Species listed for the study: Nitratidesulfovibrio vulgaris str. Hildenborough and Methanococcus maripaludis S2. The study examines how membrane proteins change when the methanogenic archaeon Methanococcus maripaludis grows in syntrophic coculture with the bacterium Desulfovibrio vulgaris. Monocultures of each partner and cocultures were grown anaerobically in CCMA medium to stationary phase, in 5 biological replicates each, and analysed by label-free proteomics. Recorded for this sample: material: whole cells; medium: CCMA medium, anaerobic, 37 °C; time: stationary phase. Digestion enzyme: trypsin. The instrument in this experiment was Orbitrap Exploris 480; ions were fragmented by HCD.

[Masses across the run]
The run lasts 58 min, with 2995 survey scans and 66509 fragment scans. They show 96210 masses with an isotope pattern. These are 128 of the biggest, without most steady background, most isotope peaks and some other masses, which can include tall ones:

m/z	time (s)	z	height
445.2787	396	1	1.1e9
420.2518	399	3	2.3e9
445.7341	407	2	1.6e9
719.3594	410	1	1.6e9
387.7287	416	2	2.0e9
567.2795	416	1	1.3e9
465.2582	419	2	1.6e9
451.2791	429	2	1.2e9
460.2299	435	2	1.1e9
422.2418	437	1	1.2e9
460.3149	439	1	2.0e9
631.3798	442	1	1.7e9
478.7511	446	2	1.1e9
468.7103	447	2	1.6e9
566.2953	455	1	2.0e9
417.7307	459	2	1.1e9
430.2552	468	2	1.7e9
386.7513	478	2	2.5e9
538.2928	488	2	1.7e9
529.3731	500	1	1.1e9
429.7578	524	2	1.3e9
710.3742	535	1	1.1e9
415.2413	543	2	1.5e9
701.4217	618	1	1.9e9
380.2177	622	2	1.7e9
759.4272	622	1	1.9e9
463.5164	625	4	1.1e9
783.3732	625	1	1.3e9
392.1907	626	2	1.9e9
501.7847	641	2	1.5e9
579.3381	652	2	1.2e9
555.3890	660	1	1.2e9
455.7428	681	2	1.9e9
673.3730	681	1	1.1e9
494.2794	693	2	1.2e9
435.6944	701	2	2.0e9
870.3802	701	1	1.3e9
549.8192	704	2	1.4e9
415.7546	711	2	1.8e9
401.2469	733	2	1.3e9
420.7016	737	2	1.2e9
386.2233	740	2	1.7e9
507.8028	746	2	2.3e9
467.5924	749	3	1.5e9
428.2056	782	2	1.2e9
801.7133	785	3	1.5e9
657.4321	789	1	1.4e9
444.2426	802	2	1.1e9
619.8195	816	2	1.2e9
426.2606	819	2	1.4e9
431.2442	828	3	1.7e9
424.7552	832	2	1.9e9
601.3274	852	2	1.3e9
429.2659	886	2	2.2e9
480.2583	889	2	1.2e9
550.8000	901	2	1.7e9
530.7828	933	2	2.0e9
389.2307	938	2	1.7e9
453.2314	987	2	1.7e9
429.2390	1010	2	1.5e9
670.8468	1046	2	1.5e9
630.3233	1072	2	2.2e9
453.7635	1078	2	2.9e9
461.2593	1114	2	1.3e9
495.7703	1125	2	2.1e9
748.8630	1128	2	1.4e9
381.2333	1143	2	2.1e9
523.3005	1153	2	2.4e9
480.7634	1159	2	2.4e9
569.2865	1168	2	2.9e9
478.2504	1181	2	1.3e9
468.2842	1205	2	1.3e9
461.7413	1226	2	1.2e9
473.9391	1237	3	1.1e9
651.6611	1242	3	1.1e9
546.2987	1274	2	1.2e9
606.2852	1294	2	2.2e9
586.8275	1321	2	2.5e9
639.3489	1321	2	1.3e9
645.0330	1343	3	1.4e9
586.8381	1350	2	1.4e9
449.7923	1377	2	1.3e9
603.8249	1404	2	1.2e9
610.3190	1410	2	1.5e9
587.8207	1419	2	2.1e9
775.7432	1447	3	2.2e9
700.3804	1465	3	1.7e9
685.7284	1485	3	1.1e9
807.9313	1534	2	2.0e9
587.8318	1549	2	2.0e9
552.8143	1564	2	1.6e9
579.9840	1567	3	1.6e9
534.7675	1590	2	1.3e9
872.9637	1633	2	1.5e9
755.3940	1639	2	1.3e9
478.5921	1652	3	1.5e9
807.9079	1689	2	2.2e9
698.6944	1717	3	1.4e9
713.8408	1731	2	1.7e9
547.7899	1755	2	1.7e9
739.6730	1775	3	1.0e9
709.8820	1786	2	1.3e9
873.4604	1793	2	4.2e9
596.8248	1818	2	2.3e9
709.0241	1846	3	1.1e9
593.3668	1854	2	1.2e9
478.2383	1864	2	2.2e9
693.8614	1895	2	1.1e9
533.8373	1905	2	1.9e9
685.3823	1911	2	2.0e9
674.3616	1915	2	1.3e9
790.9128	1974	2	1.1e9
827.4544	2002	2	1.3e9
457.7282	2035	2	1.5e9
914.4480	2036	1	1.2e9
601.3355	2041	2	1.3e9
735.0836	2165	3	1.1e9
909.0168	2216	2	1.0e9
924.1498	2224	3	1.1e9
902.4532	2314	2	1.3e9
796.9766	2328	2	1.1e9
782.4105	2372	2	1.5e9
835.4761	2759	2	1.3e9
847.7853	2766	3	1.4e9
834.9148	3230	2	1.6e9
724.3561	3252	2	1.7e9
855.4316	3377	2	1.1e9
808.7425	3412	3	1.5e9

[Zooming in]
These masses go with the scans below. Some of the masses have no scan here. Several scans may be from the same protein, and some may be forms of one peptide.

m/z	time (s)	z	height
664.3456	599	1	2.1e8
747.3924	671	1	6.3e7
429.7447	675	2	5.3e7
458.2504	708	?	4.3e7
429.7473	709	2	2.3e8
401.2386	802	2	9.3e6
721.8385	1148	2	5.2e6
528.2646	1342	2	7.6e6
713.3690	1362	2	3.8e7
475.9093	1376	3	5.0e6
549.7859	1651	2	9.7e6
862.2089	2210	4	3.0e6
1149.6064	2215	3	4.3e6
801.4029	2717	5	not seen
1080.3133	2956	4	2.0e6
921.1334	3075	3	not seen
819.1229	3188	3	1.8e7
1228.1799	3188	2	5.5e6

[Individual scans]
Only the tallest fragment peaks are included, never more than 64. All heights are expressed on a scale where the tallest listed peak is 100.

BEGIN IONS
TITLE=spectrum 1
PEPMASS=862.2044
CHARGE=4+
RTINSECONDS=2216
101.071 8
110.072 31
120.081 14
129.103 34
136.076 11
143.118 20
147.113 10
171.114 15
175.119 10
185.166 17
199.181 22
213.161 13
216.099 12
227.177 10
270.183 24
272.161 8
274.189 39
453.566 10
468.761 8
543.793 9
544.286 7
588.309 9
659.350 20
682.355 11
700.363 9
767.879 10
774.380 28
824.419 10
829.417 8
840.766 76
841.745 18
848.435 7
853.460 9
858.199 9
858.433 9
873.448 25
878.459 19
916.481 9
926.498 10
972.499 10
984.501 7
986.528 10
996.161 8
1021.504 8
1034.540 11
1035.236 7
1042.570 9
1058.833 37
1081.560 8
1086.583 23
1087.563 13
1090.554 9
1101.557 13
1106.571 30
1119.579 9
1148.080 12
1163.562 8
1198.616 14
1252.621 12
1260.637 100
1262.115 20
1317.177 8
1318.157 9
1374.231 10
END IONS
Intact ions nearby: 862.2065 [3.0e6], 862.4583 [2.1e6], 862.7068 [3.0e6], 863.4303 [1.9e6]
Peak identities: {"1260.637": "y22 2+", "840.766": "y22 3+", "110.072": "imm. H", "774.380": "y7", "873.448": "y8", "270.183": "int(GVI)", "199.181": "int(II-CO)", "143.118": "a2", "659.350": "y6", "878.459": "y23 3+", "185.166": "int(VI-CO)", "171.114": "b2", "1101.557": "y10", "213.161": "int(VI)", "1148.080": "y20 2+", "216.099": "int(SQ)", "682.355": "b8-H2O", "926.498": "y16 2+", "227.177": "int(II)", "986.528": "y9", "175.119": "y1", "700.363": "b8", "588.309": "y5", "1090.554": "y19 2+", "1317.177": "y23 2+", "101.071": "imm. Q", "272.161": "b3", "1081.560": "y19-H2O 2+"}
ID: GLTGSQGVIIPQDNVDHLMLKQDIVDAVEQGR
Assignment confidence: 0.90
Other possibilities: none close

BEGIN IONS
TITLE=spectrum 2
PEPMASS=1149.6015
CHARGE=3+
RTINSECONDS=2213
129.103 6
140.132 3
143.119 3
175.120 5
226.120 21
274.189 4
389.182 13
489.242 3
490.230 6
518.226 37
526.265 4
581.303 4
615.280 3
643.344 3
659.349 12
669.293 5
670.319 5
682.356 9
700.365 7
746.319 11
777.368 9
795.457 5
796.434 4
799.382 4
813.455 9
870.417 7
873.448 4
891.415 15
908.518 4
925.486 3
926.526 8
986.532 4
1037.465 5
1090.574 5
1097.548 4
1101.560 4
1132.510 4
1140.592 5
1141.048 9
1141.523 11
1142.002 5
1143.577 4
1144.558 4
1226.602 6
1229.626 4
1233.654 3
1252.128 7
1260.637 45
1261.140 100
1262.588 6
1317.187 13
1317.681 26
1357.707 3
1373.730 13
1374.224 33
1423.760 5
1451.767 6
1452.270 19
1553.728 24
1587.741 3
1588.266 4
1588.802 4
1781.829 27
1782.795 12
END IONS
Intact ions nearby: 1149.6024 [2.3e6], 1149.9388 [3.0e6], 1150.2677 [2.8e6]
Peak identities: {"1261.140": "y22 2+ isotope", "1260.637": "y22 2+", "1374.224": "y24 2+ isotope", "1317.681": "y23 2+ isotope", "1452.270": "y26 2+ isotope", "1373.730": "y24 2+", "1317.187": "y23 2+", "659.349": "y6", "682.356": "b8-H2O", "813.455": "b9", "926.526": "b10", "700.365": "b8", "1252.128": "y22-NH3 2+", "1451.767": "y26 2+", "795.457": "b9-H2O", "175.120": "y1", "669.293": "int(PQDNVD)", "1090.574": "y19 2+", "1143.577": "precursor-NH3 3+", "1101.560": "y10", "1229.626": "y11", "908.518": "b10-H2O", "873.448": "y8", "796.434": "b9-NH3", "526.265": "b6-H2O", "986.532": "y9", "1357.707": "y12", "143.119": "a2", "489.242": "y4"}
ID: GLTGSQGVIIPQDNVDHLMLKQDIVDAVEQGR at M+1
Assignment confidence: 0.85
Other possibilities: none close

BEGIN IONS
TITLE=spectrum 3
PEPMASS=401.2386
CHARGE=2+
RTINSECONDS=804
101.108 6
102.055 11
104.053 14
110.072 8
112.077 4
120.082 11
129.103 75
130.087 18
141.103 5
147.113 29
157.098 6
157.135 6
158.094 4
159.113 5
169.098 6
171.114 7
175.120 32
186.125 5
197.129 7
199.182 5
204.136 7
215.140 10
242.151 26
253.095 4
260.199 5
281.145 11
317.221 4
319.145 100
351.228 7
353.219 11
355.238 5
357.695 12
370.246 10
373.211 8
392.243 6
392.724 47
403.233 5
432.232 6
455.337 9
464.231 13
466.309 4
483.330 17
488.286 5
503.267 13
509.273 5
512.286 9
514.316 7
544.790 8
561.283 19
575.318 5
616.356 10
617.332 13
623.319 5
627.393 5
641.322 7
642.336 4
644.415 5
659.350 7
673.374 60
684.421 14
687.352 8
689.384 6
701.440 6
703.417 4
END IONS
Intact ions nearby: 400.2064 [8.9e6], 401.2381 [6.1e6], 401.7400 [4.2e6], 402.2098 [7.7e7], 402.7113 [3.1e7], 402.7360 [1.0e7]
Peak identities: {"673.374": "y7", "392.724": "precursor-NH3 2+", "175.120": "y1", "101.108": "a1", "488.286": "y4", "158.094": "y1-NH3"}
ID: KAGGNKAR
Assignment confidence: 0.15
Other possibilities: KQGMIPK 0.10; KGQMIPK 0.05

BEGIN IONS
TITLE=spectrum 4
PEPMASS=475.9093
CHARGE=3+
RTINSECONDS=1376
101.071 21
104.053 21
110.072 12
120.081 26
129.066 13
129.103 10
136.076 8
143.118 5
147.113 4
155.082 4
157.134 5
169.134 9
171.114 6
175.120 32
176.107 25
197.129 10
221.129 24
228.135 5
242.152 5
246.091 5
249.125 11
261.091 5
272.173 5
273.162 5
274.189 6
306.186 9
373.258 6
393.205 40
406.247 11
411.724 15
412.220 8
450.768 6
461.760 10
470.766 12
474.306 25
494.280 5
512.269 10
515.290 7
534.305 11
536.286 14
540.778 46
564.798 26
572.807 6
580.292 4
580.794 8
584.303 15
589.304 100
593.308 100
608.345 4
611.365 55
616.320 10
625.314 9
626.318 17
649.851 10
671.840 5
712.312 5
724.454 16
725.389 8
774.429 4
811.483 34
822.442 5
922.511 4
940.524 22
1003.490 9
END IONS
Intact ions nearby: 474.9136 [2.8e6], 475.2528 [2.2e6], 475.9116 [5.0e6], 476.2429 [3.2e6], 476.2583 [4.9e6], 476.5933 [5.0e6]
Peak identities: {"589.304": "y10 2+", "540.778": "y9 2+", "393.205": "y10 3+", "175.120": "y1", "120.081": "imm. F", "221.129": "a2", "249.125": "b2", "512.269": "y8 2+", "136.076": "imm. Y", "580.794": "y10-NH3 2+", "273.162": "y4 2+", "580.292": "y10-H2O 2+"}
ID: FTPGSLYDRVDR
Assignment confidence: 0.90
Other possibilities: none close
Likely interfering peptide: GALGGMESIHTVVR, charge 3, m/z 476.26; its peaks: b2 129.066, b3 242.152, y2 274.189, y3 373.258, y4 474.306, y5 611.365, y6 724.454, y7 811.483, y8 940.524

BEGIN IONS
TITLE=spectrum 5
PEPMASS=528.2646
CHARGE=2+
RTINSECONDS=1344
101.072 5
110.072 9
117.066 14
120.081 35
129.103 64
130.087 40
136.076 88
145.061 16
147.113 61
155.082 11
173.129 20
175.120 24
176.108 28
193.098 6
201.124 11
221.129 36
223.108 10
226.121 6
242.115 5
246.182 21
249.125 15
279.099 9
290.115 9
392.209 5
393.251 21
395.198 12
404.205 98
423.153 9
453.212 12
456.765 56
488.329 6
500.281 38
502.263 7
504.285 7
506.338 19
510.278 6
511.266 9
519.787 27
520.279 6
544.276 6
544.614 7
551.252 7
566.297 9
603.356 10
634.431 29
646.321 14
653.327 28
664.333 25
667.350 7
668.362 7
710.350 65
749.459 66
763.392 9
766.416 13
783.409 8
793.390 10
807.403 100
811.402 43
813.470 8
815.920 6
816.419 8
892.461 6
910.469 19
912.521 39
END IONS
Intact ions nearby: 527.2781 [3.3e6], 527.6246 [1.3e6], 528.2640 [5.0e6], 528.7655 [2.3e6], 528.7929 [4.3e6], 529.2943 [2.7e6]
Relative to scan 4, this peptide measures about 370.19 Da lighter. Shared peaks include scan 4's b2 and y1. Moved by the same mass, divided by the ion's charge: that scan's y10 2+ to 404.205 (y7 2+ here).
Peak identities: {"807.403": "y7", "404.205": "y7 2+", "136.076": "imm. Y", "710.350": "y6", "221.129": "a2", "120.081": "imm. F", "653.327": "y5", "175.120": "y1", "249.125": "b2", "395.198": "y7-H2O 2+", "453.212": "y3", "566.297": "y4", "242.115": "int(PGS)"}
ID: FTPGSLYDR
Assignment confidence: 0.99
Other possibilities: none close

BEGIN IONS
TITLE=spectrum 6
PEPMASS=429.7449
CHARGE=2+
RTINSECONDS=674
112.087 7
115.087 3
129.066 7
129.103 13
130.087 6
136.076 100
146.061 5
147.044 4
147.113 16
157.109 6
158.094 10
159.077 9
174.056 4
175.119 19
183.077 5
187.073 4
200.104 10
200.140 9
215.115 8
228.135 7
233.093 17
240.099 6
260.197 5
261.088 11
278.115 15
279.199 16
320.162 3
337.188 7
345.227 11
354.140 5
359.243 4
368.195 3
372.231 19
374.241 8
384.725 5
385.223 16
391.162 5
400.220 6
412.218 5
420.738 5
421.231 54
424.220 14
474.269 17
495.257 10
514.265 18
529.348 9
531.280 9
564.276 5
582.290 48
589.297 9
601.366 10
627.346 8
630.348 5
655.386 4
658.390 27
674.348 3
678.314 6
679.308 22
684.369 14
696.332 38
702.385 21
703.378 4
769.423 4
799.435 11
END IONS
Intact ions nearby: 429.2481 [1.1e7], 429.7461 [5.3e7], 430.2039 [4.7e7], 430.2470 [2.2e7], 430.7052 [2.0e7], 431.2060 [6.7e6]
Peak identities: {"421.231": "precursor-NH3 2+", "702.385": "y6", "175.119": "y1", "514.265": "b4", "474.269": "y4", "385.223": "b3", "684.369": "b6", "345.227": "y3", "158.094": "y1-NH3", "589.297": "y5", "627.346": "b5", "215.115": "y2-NH3", "112.087": "imm. R-NH3", "157.109": "y1-H2O", "420.738": "precursor-H2O 2+", "368.195": "b3-NH3"}
ID: RLDELGR
Assignment confidence: 0.99
Other possibilities: none close

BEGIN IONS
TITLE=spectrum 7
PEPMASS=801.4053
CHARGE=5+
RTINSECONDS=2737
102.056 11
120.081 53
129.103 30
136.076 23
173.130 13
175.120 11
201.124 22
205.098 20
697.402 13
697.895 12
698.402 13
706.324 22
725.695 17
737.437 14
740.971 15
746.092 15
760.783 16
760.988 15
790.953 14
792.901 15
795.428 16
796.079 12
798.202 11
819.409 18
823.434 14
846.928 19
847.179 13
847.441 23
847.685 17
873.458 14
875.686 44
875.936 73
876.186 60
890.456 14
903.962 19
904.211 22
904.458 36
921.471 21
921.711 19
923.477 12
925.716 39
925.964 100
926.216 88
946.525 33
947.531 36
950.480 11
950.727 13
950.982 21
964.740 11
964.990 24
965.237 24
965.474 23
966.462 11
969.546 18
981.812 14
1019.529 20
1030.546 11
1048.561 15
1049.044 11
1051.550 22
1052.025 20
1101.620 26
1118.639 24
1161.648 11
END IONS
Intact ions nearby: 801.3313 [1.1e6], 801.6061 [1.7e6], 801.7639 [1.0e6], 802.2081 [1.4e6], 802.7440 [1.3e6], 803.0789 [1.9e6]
Peak identities: nothing assigned
ID: no confident match

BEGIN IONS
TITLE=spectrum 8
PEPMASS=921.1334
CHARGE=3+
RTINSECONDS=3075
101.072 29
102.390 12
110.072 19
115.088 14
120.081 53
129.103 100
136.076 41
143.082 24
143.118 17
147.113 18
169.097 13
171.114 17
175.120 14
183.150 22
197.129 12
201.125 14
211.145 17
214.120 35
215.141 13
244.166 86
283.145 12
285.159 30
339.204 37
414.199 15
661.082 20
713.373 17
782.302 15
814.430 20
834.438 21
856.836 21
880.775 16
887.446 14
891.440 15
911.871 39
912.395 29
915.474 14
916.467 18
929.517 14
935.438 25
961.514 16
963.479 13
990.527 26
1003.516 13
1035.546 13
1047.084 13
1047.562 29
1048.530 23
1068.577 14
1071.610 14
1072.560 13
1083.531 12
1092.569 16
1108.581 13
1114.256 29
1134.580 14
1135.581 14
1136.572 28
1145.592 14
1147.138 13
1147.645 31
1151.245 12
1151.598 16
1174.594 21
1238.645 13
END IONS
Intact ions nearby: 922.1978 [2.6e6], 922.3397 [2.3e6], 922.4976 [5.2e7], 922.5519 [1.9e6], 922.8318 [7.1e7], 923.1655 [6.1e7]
Peak identities: nothing assigned
ID: no reliable match

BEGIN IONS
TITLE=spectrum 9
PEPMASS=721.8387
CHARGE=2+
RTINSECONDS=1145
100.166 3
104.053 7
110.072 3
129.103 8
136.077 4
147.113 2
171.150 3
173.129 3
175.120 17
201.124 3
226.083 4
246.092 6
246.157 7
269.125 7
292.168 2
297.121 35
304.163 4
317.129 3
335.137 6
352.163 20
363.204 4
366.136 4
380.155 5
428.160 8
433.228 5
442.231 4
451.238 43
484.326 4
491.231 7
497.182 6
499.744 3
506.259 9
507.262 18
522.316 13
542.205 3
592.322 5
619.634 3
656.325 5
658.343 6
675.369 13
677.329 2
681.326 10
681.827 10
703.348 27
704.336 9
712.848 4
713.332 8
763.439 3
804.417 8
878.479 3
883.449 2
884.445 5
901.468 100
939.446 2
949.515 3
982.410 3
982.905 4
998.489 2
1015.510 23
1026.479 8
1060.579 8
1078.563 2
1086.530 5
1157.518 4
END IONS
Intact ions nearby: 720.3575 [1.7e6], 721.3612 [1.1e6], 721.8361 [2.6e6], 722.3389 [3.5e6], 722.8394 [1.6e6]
Peak identities: {"175.120": "y1", "713.332": "precursor-NH3 2+", "104.053": "imm. M", "246.157": "y2", "656.325": "y11 2+", "1086.530": "y9", "136.077": "imm. Y", "712.848": "precursor-H2O 2+", "939.446": "y8"}
ID: MPQFETKYDGAR
Assignment confidence: 0.30
Other possibilities: none close

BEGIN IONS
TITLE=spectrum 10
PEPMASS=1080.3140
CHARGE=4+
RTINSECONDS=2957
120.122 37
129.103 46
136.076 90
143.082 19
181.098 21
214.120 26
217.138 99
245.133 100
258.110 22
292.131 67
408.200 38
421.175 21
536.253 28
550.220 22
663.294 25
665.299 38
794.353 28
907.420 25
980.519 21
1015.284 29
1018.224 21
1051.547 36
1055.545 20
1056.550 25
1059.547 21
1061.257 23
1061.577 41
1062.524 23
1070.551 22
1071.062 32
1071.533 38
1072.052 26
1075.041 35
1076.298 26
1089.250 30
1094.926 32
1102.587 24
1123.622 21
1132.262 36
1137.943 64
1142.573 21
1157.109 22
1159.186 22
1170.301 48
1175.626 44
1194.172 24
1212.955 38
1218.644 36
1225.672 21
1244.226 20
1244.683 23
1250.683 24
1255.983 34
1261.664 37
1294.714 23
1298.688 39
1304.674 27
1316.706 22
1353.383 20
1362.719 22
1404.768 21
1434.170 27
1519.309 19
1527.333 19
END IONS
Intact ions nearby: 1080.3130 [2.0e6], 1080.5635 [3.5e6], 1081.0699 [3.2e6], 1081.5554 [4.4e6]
Peak identities: nothing assigned
ID: none found

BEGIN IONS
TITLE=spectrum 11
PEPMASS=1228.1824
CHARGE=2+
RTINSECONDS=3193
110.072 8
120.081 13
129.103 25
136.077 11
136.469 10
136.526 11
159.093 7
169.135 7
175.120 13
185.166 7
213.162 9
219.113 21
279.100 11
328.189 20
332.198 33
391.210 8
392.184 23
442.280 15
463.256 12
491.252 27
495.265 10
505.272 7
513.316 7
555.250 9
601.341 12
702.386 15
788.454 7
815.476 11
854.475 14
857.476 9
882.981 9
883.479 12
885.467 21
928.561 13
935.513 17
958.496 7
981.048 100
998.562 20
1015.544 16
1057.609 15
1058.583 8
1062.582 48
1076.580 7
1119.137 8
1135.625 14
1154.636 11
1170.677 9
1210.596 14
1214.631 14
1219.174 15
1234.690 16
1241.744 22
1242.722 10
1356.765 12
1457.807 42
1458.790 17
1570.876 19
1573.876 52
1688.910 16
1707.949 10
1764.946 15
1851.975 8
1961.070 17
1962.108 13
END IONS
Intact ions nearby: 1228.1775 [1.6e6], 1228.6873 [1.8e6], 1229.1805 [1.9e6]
Peak identities: {"981.048": "y19 2+", "1062.582": "y20 2+", "1457.807": "y14", "332.198": "b3", "1241.744": "y12", "885.467": "b8", "219.113": "b2", "998.562": "b9", "1570.876": "y15", "1961.070": "y19", "1764.946": "y17", "1057.609": "y10", "1219.174": "precursor-H2O 2+", "702.386": "y7", "854.475": "y16 2+", "1214.631": "b11", "120.081": "imm. F", "928.561": "y9", "175.120": "y1", "601.341": "y6", "883.479": "y17 2+ isotope", "1356.765": "y13", "815.476": "y8", "136.077": "imm. Y", "1154.636": "y22 2+", "495.265": "b4", "1707.949": "y16", "882.981": "y17 2+", "857.476": "a8", "1170.677": "y11", "110.072": "imm. H", "391.210": "int(PVGH)", "1119.137": "y21 2+"}
ID: FAIYPVGHITDALELLTGLQAGR
Assignment confidence: 0.99
Other possibilities: none close
Likely interfering peptide: VIDYLYDPEIVTVFQFAPAVR, charge 2, m/z 1228.15; its peaks: b2 213.162, b3 328.189, y4 442.280, b4 491.252, y5 513.316, y8 935.513, y10 1135.625, y14 1573.876, y15 1688.910, y16 1851.975

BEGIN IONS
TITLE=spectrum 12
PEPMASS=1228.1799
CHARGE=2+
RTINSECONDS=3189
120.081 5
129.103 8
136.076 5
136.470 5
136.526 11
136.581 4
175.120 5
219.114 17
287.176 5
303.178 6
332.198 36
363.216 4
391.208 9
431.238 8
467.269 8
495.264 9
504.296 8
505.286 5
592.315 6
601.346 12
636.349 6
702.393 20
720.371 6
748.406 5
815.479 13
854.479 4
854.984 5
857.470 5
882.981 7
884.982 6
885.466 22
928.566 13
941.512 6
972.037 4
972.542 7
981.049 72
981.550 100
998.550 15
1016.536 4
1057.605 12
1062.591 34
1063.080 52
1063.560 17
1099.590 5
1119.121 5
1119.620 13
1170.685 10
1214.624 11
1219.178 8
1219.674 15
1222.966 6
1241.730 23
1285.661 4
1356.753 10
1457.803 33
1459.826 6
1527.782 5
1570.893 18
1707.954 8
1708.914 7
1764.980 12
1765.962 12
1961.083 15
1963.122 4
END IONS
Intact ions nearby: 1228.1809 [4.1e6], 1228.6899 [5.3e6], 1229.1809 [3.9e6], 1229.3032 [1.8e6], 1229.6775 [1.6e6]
The same precursor as scan 11 and at about the same time. Shared peaks include scan 11's y16, y16 2+, y17, y17 2+, y19, y19 2+, y20 2+ and y21 2+.
Peak identities: {"981.550": "y19 2+ isotope", "981.049": "y19 2+", "332.198": "b3", "1062.591": "y20 2+", "1457.803": "y14", "1241.730": "y12", "885.466": "b8", "702.393": "y7", "1570.893": "y15", "219.114": "b2", "998.550": "b9", "1961.083": "y19", "1219.674": "precursor-NH3 2+", "928.566": "y9", "815.479": "y8", "1119.620": "y21 2+ isotope", "1057.605": "y10", "601.346": "y6", "1764.980": "y17", "1214.624": "b11", "1170.685": "y11", "1356.753": "y13", "391.208": "int(PVGH)", "495.264": "b4", "1707.954": "y16", "467.269": "a4", "504.296": "int(PVGHI)", "1219.178": "precursor-H2O 2+", "431.238": "y4", "882.981": "y17 2+", "972.542": "y19-NH3 2+", "592.315": "b5", "303.178": "y3", "1119.121": "y21 2+", "136.076": "imm. Y", "120.081": "imm. F", "1527.782": "b14", "748.406": "b7", "854.984": "y16 2+ isotope", "857.470": "a8", "175.120": "y1", "1099.590": "b10", "1285.661": "b12", "854.479": "y16 2+", "972.037": "y19-H2O 2+"}
ID: FAIYPVGHITDALELLTGLQAGR
Assignment confidence: 0.99
Other possibilities: none close

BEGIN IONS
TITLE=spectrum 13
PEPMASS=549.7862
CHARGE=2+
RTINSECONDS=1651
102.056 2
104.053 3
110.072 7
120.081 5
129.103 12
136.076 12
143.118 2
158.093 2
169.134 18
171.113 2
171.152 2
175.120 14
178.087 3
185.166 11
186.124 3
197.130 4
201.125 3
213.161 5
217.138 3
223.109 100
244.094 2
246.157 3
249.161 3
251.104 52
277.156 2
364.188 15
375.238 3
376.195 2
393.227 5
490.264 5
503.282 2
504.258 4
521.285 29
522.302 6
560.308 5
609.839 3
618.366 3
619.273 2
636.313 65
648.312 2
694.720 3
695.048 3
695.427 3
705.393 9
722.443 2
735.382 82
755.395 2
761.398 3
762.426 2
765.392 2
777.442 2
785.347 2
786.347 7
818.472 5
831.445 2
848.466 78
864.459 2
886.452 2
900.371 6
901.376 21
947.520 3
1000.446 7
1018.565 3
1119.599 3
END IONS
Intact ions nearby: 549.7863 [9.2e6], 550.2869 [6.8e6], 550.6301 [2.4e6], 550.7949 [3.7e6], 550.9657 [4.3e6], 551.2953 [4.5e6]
Peak identities: {"223.109": "a2", "735.382": "y6", "848.466": "y7", "636.313": "y5", "251.104": "b2", "521.285": "y4", "364.188": "b3", "175.120": "y1", "136.076": "imm. Y", "185.166": "int(LV-CO)", "120.081": "imm. F", "393.227": "y3", "213.161": "int(LV)", "504.258": "y4-NH3", "249.161": "int(YL-CO)", "246.157": "y2", "277.156": "int(YL)", "244.094": "int(DQ)", "831.445": "y7-NH3", "158.093": "y1-NH3"}
ID: SYLVDQFAR
Assignment confidence: 0.99
Other possibilities: none close

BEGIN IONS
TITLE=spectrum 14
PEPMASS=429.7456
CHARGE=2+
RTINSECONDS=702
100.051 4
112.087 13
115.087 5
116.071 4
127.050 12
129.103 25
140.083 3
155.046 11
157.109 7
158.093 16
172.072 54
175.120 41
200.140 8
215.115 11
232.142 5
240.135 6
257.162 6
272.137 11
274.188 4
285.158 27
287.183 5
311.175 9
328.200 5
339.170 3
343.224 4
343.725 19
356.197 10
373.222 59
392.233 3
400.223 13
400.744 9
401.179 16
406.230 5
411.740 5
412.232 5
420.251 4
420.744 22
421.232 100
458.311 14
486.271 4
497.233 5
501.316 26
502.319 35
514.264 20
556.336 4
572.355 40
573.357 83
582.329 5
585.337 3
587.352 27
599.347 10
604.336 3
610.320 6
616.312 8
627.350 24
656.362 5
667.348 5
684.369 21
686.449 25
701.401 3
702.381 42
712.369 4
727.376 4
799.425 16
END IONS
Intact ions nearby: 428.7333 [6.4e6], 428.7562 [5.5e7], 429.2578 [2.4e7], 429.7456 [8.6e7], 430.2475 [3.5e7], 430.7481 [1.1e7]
Same precursor as scan 6 and at about the same time. Recurring here: that scan's b4, b5, b6, y1 and y6.
Peak identities: {"421.232": "precursor-NH3 2+", "702.381": "y6", "175.120": "y1", "627.350": "b5", "420.744": "precursor-H2O 2+", "684.369": "b6", "514.264": "b4", "158.093": "y1-NH3", "112.087": "imm. R-NH3", "215.115": "y2-NH3", "157.109": "y1-H2O", "610.320": "b5-NH3", "328.200": "y3-NH3", "497.233": "b4-NH3", "232.142": "y2", "667.348": "b6-NH3", "486.271": "a4"}
ID: RLDELGR
Assignment confidence: 0.75
Other possibilities: RDLELGR 0.15

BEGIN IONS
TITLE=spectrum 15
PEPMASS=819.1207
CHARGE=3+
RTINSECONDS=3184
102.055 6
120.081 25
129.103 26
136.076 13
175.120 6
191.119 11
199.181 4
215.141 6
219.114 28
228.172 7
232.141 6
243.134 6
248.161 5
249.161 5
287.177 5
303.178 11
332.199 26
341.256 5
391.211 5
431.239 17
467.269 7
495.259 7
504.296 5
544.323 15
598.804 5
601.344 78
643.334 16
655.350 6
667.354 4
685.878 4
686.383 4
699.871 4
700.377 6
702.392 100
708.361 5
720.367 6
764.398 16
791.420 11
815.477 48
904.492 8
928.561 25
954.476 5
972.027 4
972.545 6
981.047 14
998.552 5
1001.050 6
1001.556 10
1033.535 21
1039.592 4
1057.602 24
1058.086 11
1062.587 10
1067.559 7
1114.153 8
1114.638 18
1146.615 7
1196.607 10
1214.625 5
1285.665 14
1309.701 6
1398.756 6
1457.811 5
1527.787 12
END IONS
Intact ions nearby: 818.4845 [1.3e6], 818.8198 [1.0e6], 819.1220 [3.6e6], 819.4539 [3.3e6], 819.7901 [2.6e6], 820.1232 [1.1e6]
Same neutral mass as scan 12, in a different charge state and at about the same time. Recurring here: scan 12's y6, y7, y8, y9, y10, y14, y19 2+ and y20 2+.
Peak identities: {"702.392": "y7", "601.344": "y6", "815.477": "y8", "219.114": "b2", "332.199": "b3", "120.081": "imm. F", "928.561": "y9", "1057.602": "y10", "431.239": "y4", "764.398": "b14 2+", "643.334": "b12 2+", "544.323": "y5", "1285.665": "b12", "981.047": "y19 2+", "136.076": "imm. Y", "1527.787": "b14", "191.119": "a2", "303.178": "y3", "1062.587": "y20 2+", "1196.607": "b11-H2O", "495.259": "b4", "467.269": "a4", "1398.756": "b13", "700.377": "b13 2+ isotope", "175.120": "y1", "102.055": "imm. E", "232.141": "y2", "243.134": "int(LE)", "215.141": "int(IT)", "998.552": "b9", "598.804": "b11-H2O 2+", "504.296": "int(PVGHI)", "1457.811": "y14", "1214.625": "b11", "391.211": "int(PVGH)", "699.871": "b13 2+", "1039.592": "y10-H2O"}
ID: FAIYPVGHITDALELLTGLQAGR
Assignment confidence: 0.99
Other possibilities: none close

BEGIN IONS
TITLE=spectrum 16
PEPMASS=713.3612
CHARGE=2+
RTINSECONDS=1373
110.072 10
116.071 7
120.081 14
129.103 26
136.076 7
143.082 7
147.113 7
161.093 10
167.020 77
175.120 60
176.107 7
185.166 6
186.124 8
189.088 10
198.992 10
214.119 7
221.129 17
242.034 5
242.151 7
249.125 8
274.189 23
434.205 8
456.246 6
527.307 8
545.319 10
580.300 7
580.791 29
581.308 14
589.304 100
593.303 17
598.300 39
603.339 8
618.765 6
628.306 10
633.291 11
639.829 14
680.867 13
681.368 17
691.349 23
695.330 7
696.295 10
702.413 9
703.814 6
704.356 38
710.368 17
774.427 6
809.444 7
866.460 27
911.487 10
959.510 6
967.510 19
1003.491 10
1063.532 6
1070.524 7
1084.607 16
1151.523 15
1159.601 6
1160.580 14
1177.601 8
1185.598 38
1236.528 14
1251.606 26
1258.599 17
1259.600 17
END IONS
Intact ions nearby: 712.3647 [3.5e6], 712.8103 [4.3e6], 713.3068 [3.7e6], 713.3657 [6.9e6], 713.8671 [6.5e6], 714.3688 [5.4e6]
The same neutral mass as scan 4, at another charge and at about the same time. The peaks in common include that scan's b2, y1 and y10 2+.
Peak identities: {"589.304": "y10 2+", "175.120": "y1", "704.356": "precursor-H2O 2+", "580.791": "y10-NH3 2+", "1251.606": "b11", "221.129": "a2", "639.829": "y11 2+", "1160.580": "y10-NH3", "120.081": "imm. F", "633.291": "int(PGSLYD)", "545.319": "y4", "1177.601": "y10", "249.125": "b2", "527.307": "y4-H2O", "136.076": "imm. Y", "580.300": "y10-H2O 2+", "1159.601": "y10-H2O"}
ID: FTPGSLYDRVDR
Assignment confidence: 0.90
Other possibilities: none close

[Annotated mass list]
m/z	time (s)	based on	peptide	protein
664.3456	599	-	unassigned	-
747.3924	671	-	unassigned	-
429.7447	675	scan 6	RLDELGR	endopeptidase La (Q72AU7)
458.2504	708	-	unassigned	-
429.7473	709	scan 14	RLDELGR (uncertain)	endopeptidase La (Q72AU7), if the peptide is right
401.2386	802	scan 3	KAGGNKAR (only a guess)	-
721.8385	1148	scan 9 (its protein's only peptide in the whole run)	MPQFETKYDGAR (only a guess)	lig, if the peptide is right (rests on one peptide)
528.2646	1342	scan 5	FTPGSLYDR	endopeptidase La (Q72AU7)
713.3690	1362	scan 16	FTPGSLYDRVDR	endopeptidase La (Q72AU7)
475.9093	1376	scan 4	FTPGSLYDRVDR	endopeptidase La (Q72AU7)
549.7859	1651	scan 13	SYLVDQFAR	endopeptidase La (Q72AU7)
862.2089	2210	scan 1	GLTGSQGVIIPQDNVDHLMLKQDIVDAVEQGR	endopeptidase La (Q72AU7)
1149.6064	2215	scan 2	GLTGSQGVIIPQDNVDHLMLKQDIVDAVEQGR at M+1	endopeptidase La (Q72AU7)
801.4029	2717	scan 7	unassigned	-
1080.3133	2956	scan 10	unassigned	-
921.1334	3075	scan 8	unassigned	-
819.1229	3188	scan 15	FAIYPVGHITDALELLTGLQAGR	endopeptidase La (Q72AU7)
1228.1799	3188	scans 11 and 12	FAIYPVGHITDALELLTGLQAGR	endopeptidase La (Q72AU7)

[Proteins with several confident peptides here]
- Scans 1, 2, 4, 5, 6, 11, 12, 13, 15 and 16: 6 peptides of endopeptidase La (DVU_1893, Q72AU7, Nitratidesulfovibrio vulgaris). These scans cover residues 631-639, 717-771 and 778-796 of its 806 residues. Scan 14 may belong here too.